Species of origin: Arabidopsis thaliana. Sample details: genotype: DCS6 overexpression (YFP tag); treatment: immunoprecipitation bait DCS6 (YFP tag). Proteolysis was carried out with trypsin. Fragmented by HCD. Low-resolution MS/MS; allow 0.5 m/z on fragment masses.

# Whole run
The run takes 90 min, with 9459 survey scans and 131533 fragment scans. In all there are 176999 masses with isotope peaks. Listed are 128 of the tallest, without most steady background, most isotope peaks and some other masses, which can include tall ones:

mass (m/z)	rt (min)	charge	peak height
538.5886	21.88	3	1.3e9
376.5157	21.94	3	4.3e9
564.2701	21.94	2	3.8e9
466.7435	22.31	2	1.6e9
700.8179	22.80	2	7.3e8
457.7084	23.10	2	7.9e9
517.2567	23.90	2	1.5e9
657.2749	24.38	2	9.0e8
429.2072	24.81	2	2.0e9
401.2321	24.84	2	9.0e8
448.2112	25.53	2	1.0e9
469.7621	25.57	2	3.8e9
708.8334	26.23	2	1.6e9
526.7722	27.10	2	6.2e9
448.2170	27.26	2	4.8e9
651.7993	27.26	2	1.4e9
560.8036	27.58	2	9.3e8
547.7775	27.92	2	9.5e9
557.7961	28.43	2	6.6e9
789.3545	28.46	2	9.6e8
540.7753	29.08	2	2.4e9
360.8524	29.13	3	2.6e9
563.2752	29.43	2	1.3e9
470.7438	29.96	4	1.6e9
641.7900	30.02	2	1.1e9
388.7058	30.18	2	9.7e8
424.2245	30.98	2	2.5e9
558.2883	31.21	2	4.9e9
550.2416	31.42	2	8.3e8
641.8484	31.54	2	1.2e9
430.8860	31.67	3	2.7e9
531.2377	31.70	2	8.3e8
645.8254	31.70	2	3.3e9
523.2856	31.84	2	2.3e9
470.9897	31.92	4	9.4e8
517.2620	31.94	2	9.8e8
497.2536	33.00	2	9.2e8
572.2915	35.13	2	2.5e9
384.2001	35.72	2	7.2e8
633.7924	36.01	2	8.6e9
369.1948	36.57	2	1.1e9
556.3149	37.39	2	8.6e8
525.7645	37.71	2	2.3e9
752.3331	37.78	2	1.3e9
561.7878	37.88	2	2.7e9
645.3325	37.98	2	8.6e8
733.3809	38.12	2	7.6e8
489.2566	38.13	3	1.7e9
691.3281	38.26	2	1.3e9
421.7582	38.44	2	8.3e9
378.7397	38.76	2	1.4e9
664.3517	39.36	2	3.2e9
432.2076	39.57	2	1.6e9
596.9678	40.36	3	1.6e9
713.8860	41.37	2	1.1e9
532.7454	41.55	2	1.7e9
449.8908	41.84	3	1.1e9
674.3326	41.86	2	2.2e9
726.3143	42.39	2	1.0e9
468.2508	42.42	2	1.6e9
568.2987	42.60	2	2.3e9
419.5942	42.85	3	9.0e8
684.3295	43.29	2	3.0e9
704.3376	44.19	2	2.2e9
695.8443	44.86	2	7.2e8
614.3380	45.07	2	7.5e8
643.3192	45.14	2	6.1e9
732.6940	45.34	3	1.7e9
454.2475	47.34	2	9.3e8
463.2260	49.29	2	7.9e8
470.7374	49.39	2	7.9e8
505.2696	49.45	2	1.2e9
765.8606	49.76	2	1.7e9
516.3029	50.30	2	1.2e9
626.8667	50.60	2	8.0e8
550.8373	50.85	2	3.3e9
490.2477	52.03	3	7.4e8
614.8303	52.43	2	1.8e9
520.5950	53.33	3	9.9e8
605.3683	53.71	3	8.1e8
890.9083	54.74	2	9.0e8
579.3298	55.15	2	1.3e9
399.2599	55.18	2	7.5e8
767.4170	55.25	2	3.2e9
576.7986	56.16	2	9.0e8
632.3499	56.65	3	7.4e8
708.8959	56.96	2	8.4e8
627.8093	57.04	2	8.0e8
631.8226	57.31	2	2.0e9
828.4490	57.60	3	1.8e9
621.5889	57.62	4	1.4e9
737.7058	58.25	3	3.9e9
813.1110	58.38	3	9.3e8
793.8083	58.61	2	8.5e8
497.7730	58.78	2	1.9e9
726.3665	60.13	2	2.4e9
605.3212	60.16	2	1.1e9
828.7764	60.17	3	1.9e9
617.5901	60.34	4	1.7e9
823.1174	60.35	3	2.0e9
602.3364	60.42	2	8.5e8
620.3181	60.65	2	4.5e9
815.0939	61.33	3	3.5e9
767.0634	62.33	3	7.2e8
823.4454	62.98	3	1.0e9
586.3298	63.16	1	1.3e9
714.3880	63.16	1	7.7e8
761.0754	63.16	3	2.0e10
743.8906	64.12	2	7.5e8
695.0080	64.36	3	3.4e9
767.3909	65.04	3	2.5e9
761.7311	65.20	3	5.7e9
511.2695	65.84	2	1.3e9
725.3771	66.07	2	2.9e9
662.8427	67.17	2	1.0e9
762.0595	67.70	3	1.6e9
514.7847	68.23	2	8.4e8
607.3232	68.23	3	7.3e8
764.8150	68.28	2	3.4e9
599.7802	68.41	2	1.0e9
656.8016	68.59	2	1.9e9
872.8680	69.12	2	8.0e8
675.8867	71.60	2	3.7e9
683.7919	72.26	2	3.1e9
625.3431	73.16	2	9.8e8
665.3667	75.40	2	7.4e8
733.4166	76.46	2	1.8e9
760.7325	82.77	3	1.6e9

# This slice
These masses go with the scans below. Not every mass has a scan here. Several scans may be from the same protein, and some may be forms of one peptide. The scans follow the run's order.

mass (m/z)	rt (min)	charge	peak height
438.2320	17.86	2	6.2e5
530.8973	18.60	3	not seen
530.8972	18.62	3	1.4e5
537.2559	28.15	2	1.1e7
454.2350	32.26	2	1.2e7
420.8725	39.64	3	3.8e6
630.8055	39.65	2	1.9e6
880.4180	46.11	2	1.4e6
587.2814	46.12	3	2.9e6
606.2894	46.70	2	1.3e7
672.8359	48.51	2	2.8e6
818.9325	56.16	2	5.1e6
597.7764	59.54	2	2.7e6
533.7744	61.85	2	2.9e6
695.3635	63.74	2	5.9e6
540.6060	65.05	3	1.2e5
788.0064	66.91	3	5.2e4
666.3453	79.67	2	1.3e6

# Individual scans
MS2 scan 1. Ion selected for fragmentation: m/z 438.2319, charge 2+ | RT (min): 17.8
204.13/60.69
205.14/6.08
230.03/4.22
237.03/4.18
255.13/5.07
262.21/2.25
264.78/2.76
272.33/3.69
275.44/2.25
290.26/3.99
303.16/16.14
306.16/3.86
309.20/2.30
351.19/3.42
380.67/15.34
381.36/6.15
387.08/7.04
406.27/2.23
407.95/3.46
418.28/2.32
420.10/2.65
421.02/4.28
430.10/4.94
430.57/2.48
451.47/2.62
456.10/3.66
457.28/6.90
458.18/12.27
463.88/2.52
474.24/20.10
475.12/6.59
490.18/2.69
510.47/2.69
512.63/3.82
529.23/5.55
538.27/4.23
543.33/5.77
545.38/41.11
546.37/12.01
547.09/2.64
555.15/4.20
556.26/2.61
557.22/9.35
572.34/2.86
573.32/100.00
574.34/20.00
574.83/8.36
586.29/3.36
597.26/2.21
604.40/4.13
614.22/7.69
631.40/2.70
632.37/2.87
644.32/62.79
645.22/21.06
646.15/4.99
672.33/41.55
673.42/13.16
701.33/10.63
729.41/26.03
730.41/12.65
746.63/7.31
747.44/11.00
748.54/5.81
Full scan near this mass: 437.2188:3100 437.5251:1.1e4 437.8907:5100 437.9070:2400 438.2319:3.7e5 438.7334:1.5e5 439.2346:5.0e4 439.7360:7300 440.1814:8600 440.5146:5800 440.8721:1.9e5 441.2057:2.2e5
Fragment matches: 204.13 -> y2+, 303.16 -> y3+, 604.40 -> y6+, 380.67 -> y7++, 387.08 -> b3+, 474.24 -> b4+, 573.32 -> b5+, 672.33 -> b6+, 729.41 -> b7+, 586.29 -> y6-H2O+, 255.13 -> b2-NH3+, 456.10 -> b4-H2O+, 701.33 -> a7+, 475.12 -> b4+ M+1, 574.34 -> b5+ M+1, 673.42 -> b6+ M+1, 730.41 -> b7+ M+1
Likeliest peptide: DRDSVVGK
ID confidence: 99%
Other contenders: nothing close
Protein: Magnesium-chelatase subunit ChlH, chloroplastic (CHLH, Q9FNB0)

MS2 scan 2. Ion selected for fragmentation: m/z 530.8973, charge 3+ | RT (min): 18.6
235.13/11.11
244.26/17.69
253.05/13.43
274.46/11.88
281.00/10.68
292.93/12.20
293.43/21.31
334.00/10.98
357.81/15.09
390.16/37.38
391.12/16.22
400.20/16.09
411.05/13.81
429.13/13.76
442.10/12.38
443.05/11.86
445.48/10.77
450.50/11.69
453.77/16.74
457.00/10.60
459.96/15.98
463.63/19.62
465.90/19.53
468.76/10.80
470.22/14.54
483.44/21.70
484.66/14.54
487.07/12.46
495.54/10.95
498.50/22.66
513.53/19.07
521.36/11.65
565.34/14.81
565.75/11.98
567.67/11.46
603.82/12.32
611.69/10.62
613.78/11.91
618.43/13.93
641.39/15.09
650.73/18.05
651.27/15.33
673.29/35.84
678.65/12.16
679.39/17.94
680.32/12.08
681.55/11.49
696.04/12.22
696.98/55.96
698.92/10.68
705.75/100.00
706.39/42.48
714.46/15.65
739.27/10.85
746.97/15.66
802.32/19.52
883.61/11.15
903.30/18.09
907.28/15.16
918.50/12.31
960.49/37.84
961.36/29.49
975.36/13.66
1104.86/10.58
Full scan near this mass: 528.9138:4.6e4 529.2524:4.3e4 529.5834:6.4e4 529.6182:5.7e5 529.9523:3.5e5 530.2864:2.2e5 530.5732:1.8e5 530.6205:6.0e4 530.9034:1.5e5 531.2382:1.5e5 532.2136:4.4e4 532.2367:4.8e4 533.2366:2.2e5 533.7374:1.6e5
Fragment matches: 400.20 -> y3+, 244.26 -> y4++, 673.29 -> y6+, 802.32 -> y7+, 903.30 -> y8+, 960.49 -> y9+, 650.73 -> y12++, 714.46 -> y13++, 975.36 -> b9+, 470.22 -> y4-NH3+, 705.75 -> y13-H2O++ or y13-NH3++, 961.36 -> y9+ M+1
Likeliest peptide: YQDSHGTEGESPQR
ID confidence: 99%
Other contenders: nothing close
Protein: J domain-containing protein (C24_LOCUS20393, A0A5S9XZ91)

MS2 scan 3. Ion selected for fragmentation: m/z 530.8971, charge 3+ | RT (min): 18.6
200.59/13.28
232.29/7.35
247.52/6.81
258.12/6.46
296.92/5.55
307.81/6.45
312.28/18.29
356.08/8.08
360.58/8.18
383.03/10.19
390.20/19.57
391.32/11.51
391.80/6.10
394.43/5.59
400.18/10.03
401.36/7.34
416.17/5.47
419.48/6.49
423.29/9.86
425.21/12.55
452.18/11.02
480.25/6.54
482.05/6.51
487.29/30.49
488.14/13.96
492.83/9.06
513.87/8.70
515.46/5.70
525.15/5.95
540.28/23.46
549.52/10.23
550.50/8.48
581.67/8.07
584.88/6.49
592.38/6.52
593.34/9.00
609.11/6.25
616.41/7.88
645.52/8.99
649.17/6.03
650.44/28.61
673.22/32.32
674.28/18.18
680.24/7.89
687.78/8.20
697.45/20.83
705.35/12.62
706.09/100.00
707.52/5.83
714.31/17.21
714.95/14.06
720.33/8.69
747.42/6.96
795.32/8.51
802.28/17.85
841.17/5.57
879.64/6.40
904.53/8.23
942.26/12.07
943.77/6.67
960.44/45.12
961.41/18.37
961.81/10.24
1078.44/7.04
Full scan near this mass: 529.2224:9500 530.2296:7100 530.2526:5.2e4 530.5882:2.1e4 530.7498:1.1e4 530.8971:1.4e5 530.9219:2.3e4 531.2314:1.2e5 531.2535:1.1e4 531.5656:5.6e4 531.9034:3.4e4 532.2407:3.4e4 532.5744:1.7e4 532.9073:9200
The same precursor as scan 2 and at about the same time. Recurring here: that scan's y3+, y6+, y7+, y9+, y12++ and y13++.
Fragment matches: 400.18 -> y3+, 200.59 -> y3++, 487.29 -> y4+, 616.41 -> y5+, 673.22 -> y6+, 802.28 -> y7+, 452.18 -> y8++, 960.44 -> y9+, 549.52 -> y10++, 650.44 -> y12++, 714.31 -> y13++, 540.28 -> y10-H2O++, 705.35 -> y13-H2O++, 674.28 -> y6+ M+1, 961.41 -> y9+ M+1
Likeliest peptide: YQDSHGTEGESPQR
ID confidence: 99%
Other contenders: nothing close
Protein: J domain-containing protein (C24_LOCUS20393, A0A5S9XZ91)

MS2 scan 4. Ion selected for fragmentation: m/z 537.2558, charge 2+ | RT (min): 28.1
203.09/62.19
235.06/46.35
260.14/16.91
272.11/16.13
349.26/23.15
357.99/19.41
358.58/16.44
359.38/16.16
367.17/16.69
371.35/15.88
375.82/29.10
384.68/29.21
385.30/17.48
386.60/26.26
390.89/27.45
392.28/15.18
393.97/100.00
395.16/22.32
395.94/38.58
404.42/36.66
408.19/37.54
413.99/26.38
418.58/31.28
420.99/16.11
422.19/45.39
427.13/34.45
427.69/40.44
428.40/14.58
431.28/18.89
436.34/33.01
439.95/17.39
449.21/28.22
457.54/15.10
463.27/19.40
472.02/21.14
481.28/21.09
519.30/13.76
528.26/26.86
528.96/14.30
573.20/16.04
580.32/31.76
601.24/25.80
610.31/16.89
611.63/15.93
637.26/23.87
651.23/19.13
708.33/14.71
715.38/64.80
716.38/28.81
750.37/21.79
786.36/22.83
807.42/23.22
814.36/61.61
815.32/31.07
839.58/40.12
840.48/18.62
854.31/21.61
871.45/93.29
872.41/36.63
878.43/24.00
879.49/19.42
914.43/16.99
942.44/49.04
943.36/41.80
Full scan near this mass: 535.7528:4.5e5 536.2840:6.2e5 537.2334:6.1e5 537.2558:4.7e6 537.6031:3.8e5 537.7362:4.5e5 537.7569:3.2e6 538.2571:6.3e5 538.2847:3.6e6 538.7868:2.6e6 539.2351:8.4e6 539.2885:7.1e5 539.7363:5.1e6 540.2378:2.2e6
Fragment matches: 203.09 -> y2+, 260.14 -> y3+, 610.31 -> y6+, 839.58 -> y8+, 235.06 -> b2+, 601.24 -> b5+, 715.38 -> b6+, 814.36 -> b7+, 871.45 -> b8+, 942.44 -> b9+, 786.36 -> a7+, 914.43 -> a9+, 528.26 -> p-H2O++, 716.38 -> b6+ M+1, 815.32 -> b7+ M+1, 840.48 -> y8+ M+1, 872.41 -> b8+ M+1
Likeliest peptide: SM[Oxidation]TQHNVGAL
ID confidence: 99%
Other contenders: nothing close
Protein: chorismate mutase (AT9943_LOCUS18837, A0A7G2FDR8)

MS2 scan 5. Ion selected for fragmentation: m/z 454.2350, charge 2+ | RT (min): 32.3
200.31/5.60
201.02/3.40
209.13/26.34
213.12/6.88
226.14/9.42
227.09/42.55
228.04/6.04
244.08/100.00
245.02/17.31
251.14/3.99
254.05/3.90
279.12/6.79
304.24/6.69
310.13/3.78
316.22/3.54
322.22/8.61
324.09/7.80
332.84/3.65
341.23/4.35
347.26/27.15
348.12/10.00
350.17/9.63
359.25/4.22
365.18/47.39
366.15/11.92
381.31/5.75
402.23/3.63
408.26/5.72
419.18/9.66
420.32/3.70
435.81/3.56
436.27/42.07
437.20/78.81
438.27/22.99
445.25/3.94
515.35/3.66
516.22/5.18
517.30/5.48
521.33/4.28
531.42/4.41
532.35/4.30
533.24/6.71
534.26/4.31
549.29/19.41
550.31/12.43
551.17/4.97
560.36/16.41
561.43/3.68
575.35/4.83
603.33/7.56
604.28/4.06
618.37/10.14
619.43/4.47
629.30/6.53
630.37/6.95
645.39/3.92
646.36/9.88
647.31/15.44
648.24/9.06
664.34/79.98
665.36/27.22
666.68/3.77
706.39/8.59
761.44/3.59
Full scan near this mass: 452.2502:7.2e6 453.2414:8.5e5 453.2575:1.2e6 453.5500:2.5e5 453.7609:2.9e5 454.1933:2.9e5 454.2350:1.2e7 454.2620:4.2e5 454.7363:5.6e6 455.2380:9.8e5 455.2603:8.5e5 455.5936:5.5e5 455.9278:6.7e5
Fragment matches: 244.08 -> y2+, 359.25 -> y3+, 365.18 -> b3+, 436.27 -> b4+, 549.29 -> b5+, 664.34 -> b6+, 761.44 -> b7+, 226.14 -> y2-H2O+, 227.09 -> y2-NH3+, 347.26 -> b3-H2O+, 419.18 -> b4-NH3+, 646.36 -> b6-H2O+, 647.31 -> b6-NH3+, 408.26 -> a4+, 521.33 -> a5+, 366.15 -> b3+ M+1, 420.32 -> b4-NH3+ M+1, 665.36 -> b6+ M+1
Likeliest peptide: NIHALDPQ
ID confidence: 99%
Other contenders: nothing close
Protein: Magnesium-chelatase subunit ChlH, chloroplastic (CHLH, Q9FNB0)

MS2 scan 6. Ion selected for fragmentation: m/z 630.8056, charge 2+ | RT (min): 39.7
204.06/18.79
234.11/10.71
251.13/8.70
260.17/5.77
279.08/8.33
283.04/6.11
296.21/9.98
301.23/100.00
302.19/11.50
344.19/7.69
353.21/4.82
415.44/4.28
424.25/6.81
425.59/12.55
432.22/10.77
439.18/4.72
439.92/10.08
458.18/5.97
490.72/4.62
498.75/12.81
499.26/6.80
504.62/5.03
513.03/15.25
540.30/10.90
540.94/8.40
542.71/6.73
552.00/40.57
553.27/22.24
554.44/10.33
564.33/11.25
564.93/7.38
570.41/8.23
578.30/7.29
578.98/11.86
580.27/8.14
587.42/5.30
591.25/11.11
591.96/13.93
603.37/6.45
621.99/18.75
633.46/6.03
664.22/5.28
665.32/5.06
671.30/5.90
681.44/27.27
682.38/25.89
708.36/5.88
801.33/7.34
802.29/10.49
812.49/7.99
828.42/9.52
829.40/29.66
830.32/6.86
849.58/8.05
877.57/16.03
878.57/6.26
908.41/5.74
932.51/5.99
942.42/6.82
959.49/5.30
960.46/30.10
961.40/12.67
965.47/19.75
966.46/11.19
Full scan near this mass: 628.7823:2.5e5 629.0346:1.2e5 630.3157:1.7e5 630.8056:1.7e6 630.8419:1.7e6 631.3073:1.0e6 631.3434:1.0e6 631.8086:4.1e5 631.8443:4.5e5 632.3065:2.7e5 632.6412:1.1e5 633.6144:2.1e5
Fragment matches: 204.06 -> y2+, 301.23 -> y3+, 432.22 -> y4+, 708.36 -> y6+, 908.41 -> y8+, 965.47 -> y9+, 552.00 -> y10++, 296.21 -> b3+, 353.21 -> b4+, 553.27 -> b6+, 829.40 -> b8+, 960.46 -> b9+, 664.22 -> b7-H2O+, 942.42 -> b9-H2O+, 932.51 -> a9+, 621.99 -> p-H2O++, 554.44 -> b6+ M+1, 830.32 -> b8+ M+1, 961.40 -> b9+ M+1, 966.46 -> y9+ M+1
Likeliest peptide: GTHGSLEFMPGK
ID confidence: 99%
Other contenders: nothing close
Protein: Magnesium-chelatase subunit ChlH, chloroplastic (CHLH, Q9FNB0)

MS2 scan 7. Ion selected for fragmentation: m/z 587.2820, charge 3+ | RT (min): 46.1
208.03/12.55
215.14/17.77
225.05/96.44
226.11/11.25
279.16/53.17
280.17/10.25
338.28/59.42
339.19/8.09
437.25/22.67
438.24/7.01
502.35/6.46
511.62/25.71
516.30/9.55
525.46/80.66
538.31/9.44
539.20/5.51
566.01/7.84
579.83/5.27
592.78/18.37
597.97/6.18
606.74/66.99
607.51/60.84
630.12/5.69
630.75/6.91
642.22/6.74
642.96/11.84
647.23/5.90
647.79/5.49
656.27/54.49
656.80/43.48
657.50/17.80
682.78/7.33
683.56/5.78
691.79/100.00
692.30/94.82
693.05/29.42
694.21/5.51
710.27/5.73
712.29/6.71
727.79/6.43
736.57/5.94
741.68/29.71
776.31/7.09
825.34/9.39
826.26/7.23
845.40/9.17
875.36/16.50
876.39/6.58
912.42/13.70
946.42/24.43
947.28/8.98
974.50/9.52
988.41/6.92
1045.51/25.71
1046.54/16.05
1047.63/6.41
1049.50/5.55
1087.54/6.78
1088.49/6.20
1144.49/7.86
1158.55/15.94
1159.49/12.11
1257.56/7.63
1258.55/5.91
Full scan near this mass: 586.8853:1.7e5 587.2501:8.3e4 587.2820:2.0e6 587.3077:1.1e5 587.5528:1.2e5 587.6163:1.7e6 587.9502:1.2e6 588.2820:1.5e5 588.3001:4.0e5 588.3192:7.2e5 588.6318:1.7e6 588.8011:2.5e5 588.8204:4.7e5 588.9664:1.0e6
Fragment matches: 279.16 -> y2+, 225.05 -> b2+, 338.28 -> b3+, 437.25 -> b4+, 538.31 -> b5+, 710.27 -> b7+, 825.34 -> b8+, 912.42 -> b9+, 1049.50 -> b10+, 525.46 -> b10++, 606.74 -> b11++, 656.27 -> b12++, 691.79 -> b13++, 741.68 -> b14++, 516.30 -> b10-H2O++, 597.97 -> b11-H2O++, 682.78 -> b13-H2O++, 438.24 -> b4+ M+1
Likeliest peptide: SHIVTGDDSHYVAVIM[Oxidation]
ID confidence: 99%
Other contenders: nothing close
Protein: Magnesium-chelatase subunit ChlH, chloroplastic (CHLH, Q9FNB0)

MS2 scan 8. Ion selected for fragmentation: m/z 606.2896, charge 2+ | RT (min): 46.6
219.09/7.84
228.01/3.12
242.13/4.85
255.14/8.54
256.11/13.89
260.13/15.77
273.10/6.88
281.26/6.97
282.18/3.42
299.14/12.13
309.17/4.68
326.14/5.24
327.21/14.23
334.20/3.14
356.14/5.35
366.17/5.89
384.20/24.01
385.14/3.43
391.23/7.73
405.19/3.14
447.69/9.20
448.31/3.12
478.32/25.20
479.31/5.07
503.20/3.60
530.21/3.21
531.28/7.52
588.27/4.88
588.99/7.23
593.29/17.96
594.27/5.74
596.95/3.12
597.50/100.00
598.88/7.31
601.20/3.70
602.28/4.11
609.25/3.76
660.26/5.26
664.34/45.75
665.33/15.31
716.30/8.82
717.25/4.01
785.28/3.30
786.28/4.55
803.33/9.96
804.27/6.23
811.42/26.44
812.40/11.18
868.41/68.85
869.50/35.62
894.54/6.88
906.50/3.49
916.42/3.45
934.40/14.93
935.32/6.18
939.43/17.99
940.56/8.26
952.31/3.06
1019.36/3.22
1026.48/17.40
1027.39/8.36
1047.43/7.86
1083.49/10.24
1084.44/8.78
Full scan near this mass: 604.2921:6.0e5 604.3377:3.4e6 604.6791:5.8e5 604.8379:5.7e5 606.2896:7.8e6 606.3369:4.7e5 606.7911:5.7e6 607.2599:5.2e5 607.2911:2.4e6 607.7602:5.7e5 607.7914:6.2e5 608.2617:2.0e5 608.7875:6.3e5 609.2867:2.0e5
Fragment matches: 260.13 -> y2+, 391.23 -> y3+, 478.32 -> y4+, 593.29 -> y5+, 664.34 -> y6+, 811.42 -> y7+, 868.41 -> y8+, 939.43 -> y9+, 1026.48 -> y10+, 1083.49 -> y11+, 273.10 -> b3+, 952.31 -> b10+, 242.13 -> y2-H2O+, 255.14 -> b3-H2O+, 256.11 -> b3-NH3+, 326.14 -> b4-H2O+, 327.21 -> b4-NH3+, 384.20 -> b5-NH3+, 530.21 -> b6-H2O+, 531.28 -> b6-NH3+, 601.20 -> b7-H2O+, 602.28 -> b7-NH3+, 716.30 -> b8-H2O+, 803.33 -> b9-H2O+, 934.40 -> b10-H2O+, 1047.43 -> b11-H2O+, 597.50 -> p-H2O++, 385.14 -> b5-NH3+ M+1, 479.31 -> y4+ M+1, 594.27 -> y5+ M+1, 665.33 -> y6+ M+1, 812.40 -> y7+ M+1, 869.50 -> y8+ M+1, 940.56 -> y9+ M+1, 1027.39 -> y10+ M+1, 1084.44 -> y11+ M+1
Likeliest peptide: QGSAGFADSMLK
ID confidence: 99%
Other contenders: nothing close
Protein: Magnesium-chelatase subunit ChlH, chloroplastic (CHLH, Q9FNB0)

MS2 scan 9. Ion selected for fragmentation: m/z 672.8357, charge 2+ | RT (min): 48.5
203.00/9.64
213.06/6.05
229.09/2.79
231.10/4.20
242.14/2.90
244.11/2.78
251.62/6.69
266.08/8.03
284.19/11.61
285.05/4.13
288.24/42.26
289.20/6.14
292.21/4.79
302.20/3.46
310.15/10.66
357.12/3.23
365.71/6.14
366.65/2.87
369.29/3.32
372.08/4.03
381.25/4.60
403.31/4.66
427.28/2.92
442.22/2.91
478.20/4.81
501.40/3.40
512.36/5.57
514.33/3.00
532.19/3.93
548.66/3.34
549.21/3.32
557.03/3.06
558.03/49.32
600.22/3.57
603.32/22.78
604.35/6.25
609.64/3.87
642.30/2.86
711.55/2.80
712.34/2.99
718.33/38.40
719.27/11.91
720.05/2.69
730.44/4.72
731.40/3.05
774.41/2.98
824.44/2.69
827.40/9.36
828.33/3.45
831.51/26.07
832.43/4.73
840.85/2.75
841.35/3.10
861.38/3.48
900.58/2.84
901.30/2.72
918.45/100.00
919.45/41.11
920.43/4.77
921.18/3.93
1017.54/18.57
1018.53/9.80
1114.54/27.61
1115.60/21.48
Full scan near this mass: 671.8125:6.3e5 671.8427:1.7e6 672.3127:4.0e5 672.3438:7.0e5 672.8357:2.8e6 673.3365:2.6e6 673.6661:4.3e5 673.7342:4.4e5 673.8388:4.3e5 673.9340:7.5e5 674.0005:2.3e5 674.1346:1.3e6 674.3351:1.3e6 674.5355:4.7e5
Fragment matches: 288.24 -> y2+, 403.31 -> y3+, 532.19 -> y4+, 603.32 -> y5+, 718.33 -> y6+, 831.51 -> y7+, 918.45 -> y8+, 1017.54 -> y9+, 1114.54 -> y10+, 558.03 -> y10++, 231.10 -> b2+, 427.28 -> b4+, 213.06 -> b2-H2O+, 310.15 -> b3-H2O+, 203.00 -> a2+, 604.35 -> y5+ M+1, 719.27 -> y6+ M+1, 832.43 -> y7+ M+1, 919.45 -> y8+ M+1, 1018.53 -> y9+ M+1, 1115.60 -> y10+ M+1
Likeliest peptide: ETPVSLDAEDIR
ID confidence: 99%
Other contenders: nothing close
Protein: Glucose-6-phosphate 1-dehydrogenase 1, chloroplastic (G6PD1, Q43727) (or a close relative)

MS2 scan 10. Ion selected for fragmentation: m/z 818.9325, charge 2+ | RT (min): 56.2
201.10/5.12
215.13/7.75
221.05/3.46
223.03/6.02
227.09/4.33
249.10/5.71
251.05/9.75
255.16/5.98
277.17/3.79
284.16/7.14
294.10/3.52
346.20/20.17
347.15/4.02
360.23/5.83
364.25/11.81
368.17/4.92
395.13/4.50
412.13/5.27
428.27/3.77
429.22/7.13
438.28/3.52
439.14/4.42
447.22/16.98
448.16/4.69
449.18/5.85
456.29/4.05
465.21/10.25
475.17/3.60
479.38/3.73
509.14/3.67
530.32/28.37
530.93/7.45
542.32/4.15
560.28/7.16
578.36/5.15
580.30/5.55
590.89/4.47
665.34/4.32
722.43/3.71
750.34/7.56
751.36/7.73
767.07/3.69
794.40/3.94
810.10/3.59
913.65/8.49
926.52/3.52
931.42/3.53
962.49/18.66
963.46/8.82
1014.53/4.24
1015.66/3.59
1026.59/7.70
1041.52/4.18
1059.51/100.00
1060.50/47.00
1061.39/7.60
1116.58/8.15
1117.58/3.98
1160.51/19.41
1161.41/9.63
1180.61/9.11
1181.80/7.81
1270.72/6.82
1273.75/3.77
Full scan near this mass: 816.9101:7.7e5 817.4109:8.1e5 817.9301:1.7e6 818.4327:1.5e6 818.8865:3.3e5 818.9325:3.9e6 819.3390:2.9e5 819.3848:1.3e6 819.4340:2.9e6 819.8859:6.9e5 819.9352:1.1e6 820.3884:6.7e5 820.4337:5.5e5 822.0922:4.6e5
Fragment matches: 665.34 -> y6+, 794.40 -> y7+, 962.49 -> y9+, 1059.51 -> y10+, 530.32 -> y10++, 1160.51 -> y11+, 1273.75 -> y12+, 201.10 -> b2+, 364.25 -> b3+, 578.36 -> b5+, 1041.52 -> y10-H2O+, 346.20 -> b3-H2O+, 560.28 -> b5-H2O+, 449.18 -> a4+, 963.46 -> y9+ M+1, 1060.50 -> y10+ M+1, 1161.41 -> y11+ M+1
Likeliest peptide: ISYLTPPAENAGLYK
ID confidence: 99%
Other contenders: nothing close
Protein: Magnesium-chelatase subunit ChlH, chloroplastic (CHLH, Q9FNB0)

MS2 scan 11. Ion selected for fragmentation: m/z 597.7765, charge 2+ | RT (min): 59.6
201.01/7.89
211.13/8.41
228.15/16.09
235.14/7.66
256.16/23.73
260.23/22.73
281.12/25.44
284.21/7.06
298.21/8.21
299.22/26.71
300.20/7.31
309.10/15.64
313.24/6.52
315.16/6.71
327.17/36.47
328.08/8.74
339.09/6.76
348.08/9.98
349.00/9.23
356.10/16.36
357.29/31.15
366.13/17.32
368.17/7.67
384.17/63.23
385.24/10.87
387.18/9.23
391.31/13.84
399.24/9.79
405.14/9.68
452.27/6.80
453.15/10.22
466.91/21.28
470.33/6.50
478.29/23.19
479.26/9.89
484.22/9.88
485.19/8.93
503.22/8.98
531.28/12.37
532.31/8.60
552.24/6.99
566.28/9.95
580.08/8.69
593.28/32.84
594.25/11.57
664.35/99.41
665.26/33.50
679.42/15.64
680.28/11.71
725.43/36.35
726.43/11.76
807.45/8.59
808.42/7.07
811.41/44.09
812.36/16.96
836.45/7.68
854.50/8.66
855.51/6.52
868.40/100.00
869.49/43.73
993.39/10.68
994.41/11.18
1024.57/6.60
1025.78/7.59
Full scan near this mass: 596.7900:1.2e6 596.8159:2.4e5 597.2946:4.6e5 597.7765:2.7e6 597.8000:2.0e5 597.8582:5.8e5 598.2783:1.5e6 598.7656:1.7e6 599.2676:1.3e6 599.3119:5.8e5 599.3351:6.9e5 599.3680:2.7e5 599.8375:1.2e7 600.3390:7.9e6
Relative to scan 8, this peptide measures about 17.03 Da lighter. Shared peaks include scan 8's y2+, y3+, y4+, y5+, y6+, y7+ and y8+. Shifted by that mass: that scan's b3+ to 256.16.
Fragment matches: 260.23 -> y2+, 391.31 -> y3+, 478.29 -> y4+, 593.28 -> y5+, 664.35 -> y6+, 811.41 -> y7+, 868.40 -> y8+, 470.33 -> y9++, 256.16 -> b3+, 327.17 -> b4+, 384.17 -> b5+, 531.28 -> b6+, 309.10 -> b4-H2O+, 366.13 -> b5-H2O+, 228.15 -> a3+, 299.22 -> a4+, 356.10 -> a5+, 503.22 -> a6+, 385.24 -> b5+ M+1, 479.26 -> y4+ M+1, 594.25 -> y5+ M+1, 665.26 -> y6+ M+1, 812.36 -> y7+ M+1, 869.49 -> y8+ M+1
Likeliest peptide: [Gln->pyro-Glu]-QGSAGFADSMLK
ID confidence: 99%
Other contenders: nothing close
Protein: Magnesium-chelatase subunit ChlH, chloroplastic (CHLH, Q9FNB0)

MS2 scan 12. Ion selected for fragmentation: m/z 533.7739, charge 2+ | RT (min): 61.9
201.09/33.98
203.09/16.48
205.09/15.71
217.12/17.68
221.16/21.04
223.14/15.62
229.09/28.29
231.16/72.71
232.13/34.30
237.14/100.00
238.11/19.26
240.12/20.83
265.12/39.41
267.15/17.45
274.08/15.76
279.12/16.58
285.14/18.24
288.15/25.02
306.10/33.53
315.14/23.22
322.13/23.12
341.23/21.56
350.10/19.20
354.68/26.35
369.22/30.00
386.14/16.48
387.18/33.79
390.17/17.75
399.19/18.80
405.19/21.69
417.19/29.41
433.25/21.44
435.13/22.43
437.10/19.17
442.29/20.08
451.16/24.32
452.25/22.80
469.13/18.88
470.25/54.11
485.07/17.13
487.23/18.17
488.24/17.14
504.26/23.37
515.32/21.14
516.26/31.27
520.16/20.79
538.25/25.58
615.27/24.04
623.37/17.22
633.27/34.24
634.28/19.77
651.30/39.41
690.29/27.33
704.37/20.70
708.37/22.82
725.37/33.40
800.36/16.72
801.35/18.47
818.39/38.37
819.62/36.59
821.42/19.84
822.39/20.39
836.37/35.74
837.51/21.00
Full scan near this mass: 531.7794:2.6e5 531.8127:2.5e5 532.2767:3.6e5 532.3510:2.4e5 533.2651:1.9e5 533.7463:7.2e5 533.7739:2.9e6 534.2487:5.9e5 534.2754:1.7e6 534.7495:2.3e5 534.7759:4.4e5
Fragment matches: 231.16 -> y2+, 265.12 -> b2+, 322.13 -> b3+, 451.16 -> b4+, 538.25 -> b5+, 651.30 -> b6+, 708.37 -> b7+, 836.37 -> b8+, 341.23 -> y3-H2O+, 399.19 -> y4-NH3+, 433.25 -> b4-H2O+, 520.16 -> b5-H2O+, 633.27 -> b6-H2O+, 690.29 -> b7-H2O+, 818.39 -> b8-H2O+, 237.14 -> a2+, 837.51 -> b8+ M+1
Likeliest peptide: TYGESLGQVL
ID confidence: 99%
Other contenders: nothing close
Protein: Magnesium-chelatase subunit ChlH, chloroplastic (CHLH, Q9FNB0)

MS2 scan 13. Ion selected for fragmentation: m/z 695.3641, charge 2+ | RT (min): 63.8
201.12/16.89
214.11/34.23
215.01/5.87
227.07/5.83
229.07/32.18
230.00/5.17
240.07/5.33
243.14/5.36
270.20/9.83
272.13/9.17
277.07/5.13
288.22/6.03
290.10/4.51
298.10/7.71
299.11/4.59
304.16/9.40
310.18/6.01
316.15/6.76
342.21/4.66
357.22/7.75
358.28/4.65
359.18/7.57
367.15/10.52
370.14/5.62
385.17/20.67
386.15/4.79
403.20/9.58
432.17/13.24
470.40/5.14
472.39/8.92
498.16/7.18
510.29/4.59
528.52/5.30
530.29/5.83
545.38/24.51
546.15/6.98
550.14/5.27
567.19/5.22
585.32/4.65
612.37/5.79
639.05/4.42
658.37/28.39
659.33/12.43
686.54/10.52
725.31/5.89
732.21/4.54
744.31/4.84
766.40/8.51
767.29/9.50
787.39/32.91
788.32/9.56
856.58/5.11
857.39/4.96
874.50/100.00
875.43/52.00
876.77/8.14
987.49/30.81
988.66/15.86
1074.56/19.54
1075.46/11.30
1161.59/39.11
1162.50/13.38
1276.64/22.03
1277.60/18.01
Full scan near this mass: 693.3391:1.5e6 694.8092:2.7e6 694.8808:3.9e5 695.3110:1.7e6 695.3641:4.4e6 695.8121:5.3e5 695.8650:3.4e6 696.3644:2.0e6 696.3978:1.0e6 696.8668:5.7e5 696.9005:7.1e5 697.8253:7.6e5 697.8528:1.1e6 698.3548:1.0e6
Fragment matches: 304.16 -> y2+, 432.17 -> y3+, 545.38 -> y4+, 658.37 -> y5+, 787.39 -> y6+, 874.50 -> y7+, 987.49 -> y8+, 1074.56 -> y9+, 1161.59 -> y10+, 1276.64 -> y11+, 639.05 -> y11++, 229.07 -> b2+, 316.15 -> b3+, 403.20 -> b4+, 732.21 -> b7+, 856.58 -> y7-H2O+, 298.10 -> b3-H2O+, 385.17 -> b4-H2O+, 498.16 -> b5-H2O+, 585.32 -> b6-H2O+, 201.12 -> a2+, 288.22 -> a3+, 686.54 -> p-H2O++, 659.33 -> y5+ M+1, 788.32 -> y6+ M+1, 875.43 -> y7+ M+1, 988.66 -> y8+ M+1, 1075.46 -> y9+ M+1, 1162.50 -> y10+ M+1, 1277.60 -> y11+ M+1
Likeliest peptide: IDSSLSELLQER
ID confidence: 99%
Other contenders: nothing close
Protein: Adenylate kinase 2, chloroplastic (At5g47840, Q9FIJ7)

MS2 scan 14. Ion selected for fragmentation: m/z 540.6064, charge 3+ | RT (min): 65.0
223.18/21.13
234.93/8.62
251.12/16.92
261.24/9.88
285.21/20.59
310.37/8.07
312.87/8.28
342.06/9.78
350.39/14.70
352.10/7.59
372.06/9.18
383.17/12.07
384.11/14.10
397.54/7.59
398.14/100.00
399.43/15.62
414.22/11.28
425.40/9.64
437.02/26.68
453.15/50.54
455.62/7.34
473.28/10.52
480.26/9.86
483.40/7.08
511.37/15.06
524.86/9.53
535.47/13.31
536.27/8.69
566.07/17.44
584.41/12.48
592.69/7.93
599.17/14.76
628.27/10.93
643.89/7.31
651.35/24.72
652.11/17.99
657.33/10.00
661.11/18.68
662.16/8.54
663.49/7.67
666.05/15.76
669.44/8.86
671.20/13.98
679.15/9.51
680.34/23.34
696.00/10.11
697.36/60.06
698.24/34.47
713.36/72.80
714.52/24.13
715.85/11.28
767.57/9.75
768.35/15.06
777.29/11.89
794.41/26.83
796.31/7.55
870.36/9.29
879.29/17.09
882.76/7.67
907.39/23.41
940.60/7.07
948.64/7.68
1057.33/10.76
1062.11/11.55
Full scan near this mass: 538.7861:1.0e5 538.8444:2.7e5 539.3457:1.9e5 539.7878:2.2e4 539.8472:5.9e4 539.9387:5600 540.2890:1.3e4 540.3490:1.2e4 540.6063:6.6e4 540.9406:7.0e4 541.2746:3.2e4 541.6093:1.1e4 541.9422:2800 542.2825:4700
Fragment matches: 511.37 -> y4+, 713.36 -> y6+, 697.36 -> b6+, 794.41 -> b7+, 397.54 -> b7++, 907.39 -> b8+, 261.24 -> y2+ or b2+, 398.14 -> y3+ or b3+, 680.34 -> y12++ or b12++, 698.24 -> b6+ M+1, 714.52 -> y6+ M+1
Likeliest peptide: IFHPSDPLSDLHLE
ID confidence: 99%
Other contenders: nothing close
Protein: Transcription regulator (AXX17_At1g01200, A0A178WMX0)

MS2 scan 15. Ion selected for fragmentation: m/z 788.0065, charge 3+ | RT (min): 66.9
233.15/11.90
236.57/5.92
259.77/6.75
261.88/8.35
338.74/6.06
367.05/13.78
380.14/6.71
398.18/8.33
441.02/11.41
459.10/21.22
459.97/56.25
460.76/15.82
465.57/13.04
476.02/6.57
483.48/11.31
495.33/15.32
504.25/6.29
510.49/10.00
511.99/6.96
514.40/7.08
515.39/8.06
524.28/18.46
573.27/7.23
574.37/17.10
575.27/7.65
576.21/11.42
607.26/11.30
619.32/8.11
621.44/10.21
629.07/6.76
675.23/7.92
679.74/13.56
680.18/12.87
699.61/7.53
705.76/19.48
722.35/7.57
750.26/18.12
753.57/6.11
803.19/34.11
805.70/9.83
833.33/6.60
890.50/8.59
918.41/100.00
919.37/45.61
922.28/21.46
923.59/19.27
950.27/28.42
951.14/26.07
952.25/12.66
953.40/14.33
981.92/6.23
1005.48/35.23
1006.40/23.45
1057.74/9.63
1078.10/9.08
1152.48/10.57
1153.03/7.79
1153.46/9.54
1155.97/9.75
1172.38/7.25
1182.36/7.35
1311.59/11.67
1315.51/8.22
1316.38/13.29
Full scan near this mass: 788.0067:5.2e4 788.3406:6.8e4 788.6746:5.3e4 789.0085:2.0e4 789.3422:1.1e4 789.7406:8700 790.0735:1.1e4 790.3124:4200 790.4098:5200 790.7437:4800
Fragment matches: 504.25 -> y4+, 619.32 -> y5+, 750.26 -> y6+, 918.41 -> y8+, 459.97 -> y8++, 1005.48 -> y9+, 1152.48 -> y10+, 1315.51 -> y11+, 367.05 -> b3+, 803.19 -> b7+, 950.27 -> b8+, 524.28 -> b9++, 679.74 -> b11++, 922.28 -> a8+, 919.37 -> y8+ M+1, 1006.40 -> y9+ M+1
Likeliest peptide: DNHGSYEFPYFSPAMDETVR
ID confidence: 99%
Other contenders: nothing close
Protein: GBF-interacting protein 1 N-terminal domain-containing protein (Q9LVK1)

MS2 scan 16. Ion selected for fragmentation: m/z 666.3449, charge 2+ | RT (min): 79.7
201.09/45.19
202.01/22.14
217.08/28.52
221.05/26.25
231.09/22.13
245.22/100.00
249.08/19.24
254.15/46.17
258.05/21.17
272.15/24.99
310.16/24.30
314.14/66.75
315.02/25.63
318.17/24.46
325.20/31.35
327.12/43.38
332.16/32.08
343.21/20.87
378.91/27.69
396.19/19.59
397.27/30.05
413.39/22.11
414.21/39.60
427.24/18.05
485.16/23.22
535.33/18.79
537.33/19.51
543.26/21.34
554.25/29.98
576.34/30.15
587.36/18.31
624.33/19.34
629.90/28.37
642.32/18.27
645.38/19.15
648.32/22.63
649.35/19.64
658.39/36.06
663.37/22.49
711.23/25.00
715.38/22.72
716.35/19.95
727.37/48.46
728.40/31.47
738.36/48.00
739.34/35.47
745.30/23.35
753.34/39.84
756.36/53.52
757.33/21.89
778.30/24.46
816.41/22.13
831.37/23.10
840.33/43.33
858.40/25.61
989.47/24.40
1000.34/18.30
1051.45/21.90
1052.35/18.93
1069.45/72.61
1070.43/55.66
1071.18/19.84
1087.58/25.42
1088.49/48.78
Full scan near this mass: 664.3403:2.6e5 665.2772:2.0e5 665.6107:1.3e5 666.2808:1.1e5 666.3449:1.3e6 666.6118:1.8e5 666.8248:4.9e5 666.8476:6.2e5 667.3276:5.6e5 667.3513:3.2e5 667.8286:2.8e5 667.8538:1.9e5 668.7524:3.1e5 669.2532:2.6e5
Fragment matches: 245.22 -> y2+, 332.16 -> y3+, 576.34 -> y5+, 663.37 -> y6+, 778.30 -> y7+, 989.47 -> y9+, 272.15 -> b3+, 343.21 -> b4+, 554.25 -> b6+, 756.36 -> b8+, 1000.34 -> b10+, 1087.58 -> b11+, 645.38 -> y6-H2O+, 254.15 -> b3-H2O+, 325.20 -> b4-H2O+, 537.33 -> b6-NH3+, 738.36 -> b8-H2O+, 1069.45 -> b11-H2O+, 757.33 -> b8+ M+1, 1070.43 -> b11-H2O+ M+1
Likeliest peptide: LASAPNDSPFSLL
ID confidence: 99%
Other contenders: nothing close
Protein: Protein ESSENTIAL FOR POTEXVIRUS ACCUMULATION 1 (EXA1, Q9FMM3)

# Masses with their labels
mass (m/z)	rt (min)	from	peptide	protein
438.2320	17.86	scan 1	DRDSVVGK	CHLH
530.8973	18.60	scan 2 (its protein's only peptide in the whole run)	YQDSHGTEGESPQR	J domain-containing protein (A0A5S9XZ91) (rests on one peptide)
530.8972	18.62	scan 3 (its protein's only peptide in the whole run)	YQDSHGTEGESPQR	J domain-containing protein (A0A5S9XZ91) (rests on one peptide)
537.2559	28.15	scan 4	SM[Oxidation]TQHNVGAL	chorismate mutase (A0A7G2FDR8)
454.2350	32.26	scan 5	NIHALDPQ	CHLH
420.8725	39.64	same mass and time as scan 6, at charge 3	GTHGSLEFMPGK	CHLH
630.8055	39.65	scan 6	GTHGSLEFMPGK	CHLH
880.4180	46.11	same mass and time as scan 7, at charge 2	SHIVTGDDSHYVAVIM[Oxidation]	CHLH
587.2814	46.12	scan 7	SHIVTGDDSHYVAVIM[Oxidation]	CHLH
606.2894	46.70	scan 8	QGSAGFADSMLK	CHLH
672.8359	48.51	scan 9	ETPVSLDAEDIR	G6PD1 (or a close relative)
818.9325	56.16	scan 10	ISYLTPPAENAGLYK	CHLH
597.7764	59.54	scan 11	[Gln->pyro-Glu]-QGSAGFADSMLK	CHLH
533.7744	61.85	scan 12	TYGESLGQVL	CHLH
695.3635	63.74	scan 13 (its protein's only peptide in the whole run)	IDSSLSELLQER	At5g47840 (rests on one peptide)
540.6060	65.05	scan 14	IFHPSDPLSDLHLE	Transcription regulator (A0A178WMX0)
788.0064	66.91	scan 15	DNHGSYEFPYFSPAMDETVR	GBF-interacting protein 1 N-terminal domain-containing protein (Q9LVK1)
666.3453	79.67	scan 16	LASAPNDSPFSLL	EXA1

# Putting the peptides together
- Scans 1, 5, 6, 7, 8, 10, 11 and 12: 7 peptides of Magnesium-chelatase subunit ChlH, chloroplastic (CHLH, Q9FNB0). These scans cover residues 205-216, 331-346, 666-677, 720-734, 788-795, 987-994 and 1040-1049 of its 1381 residues.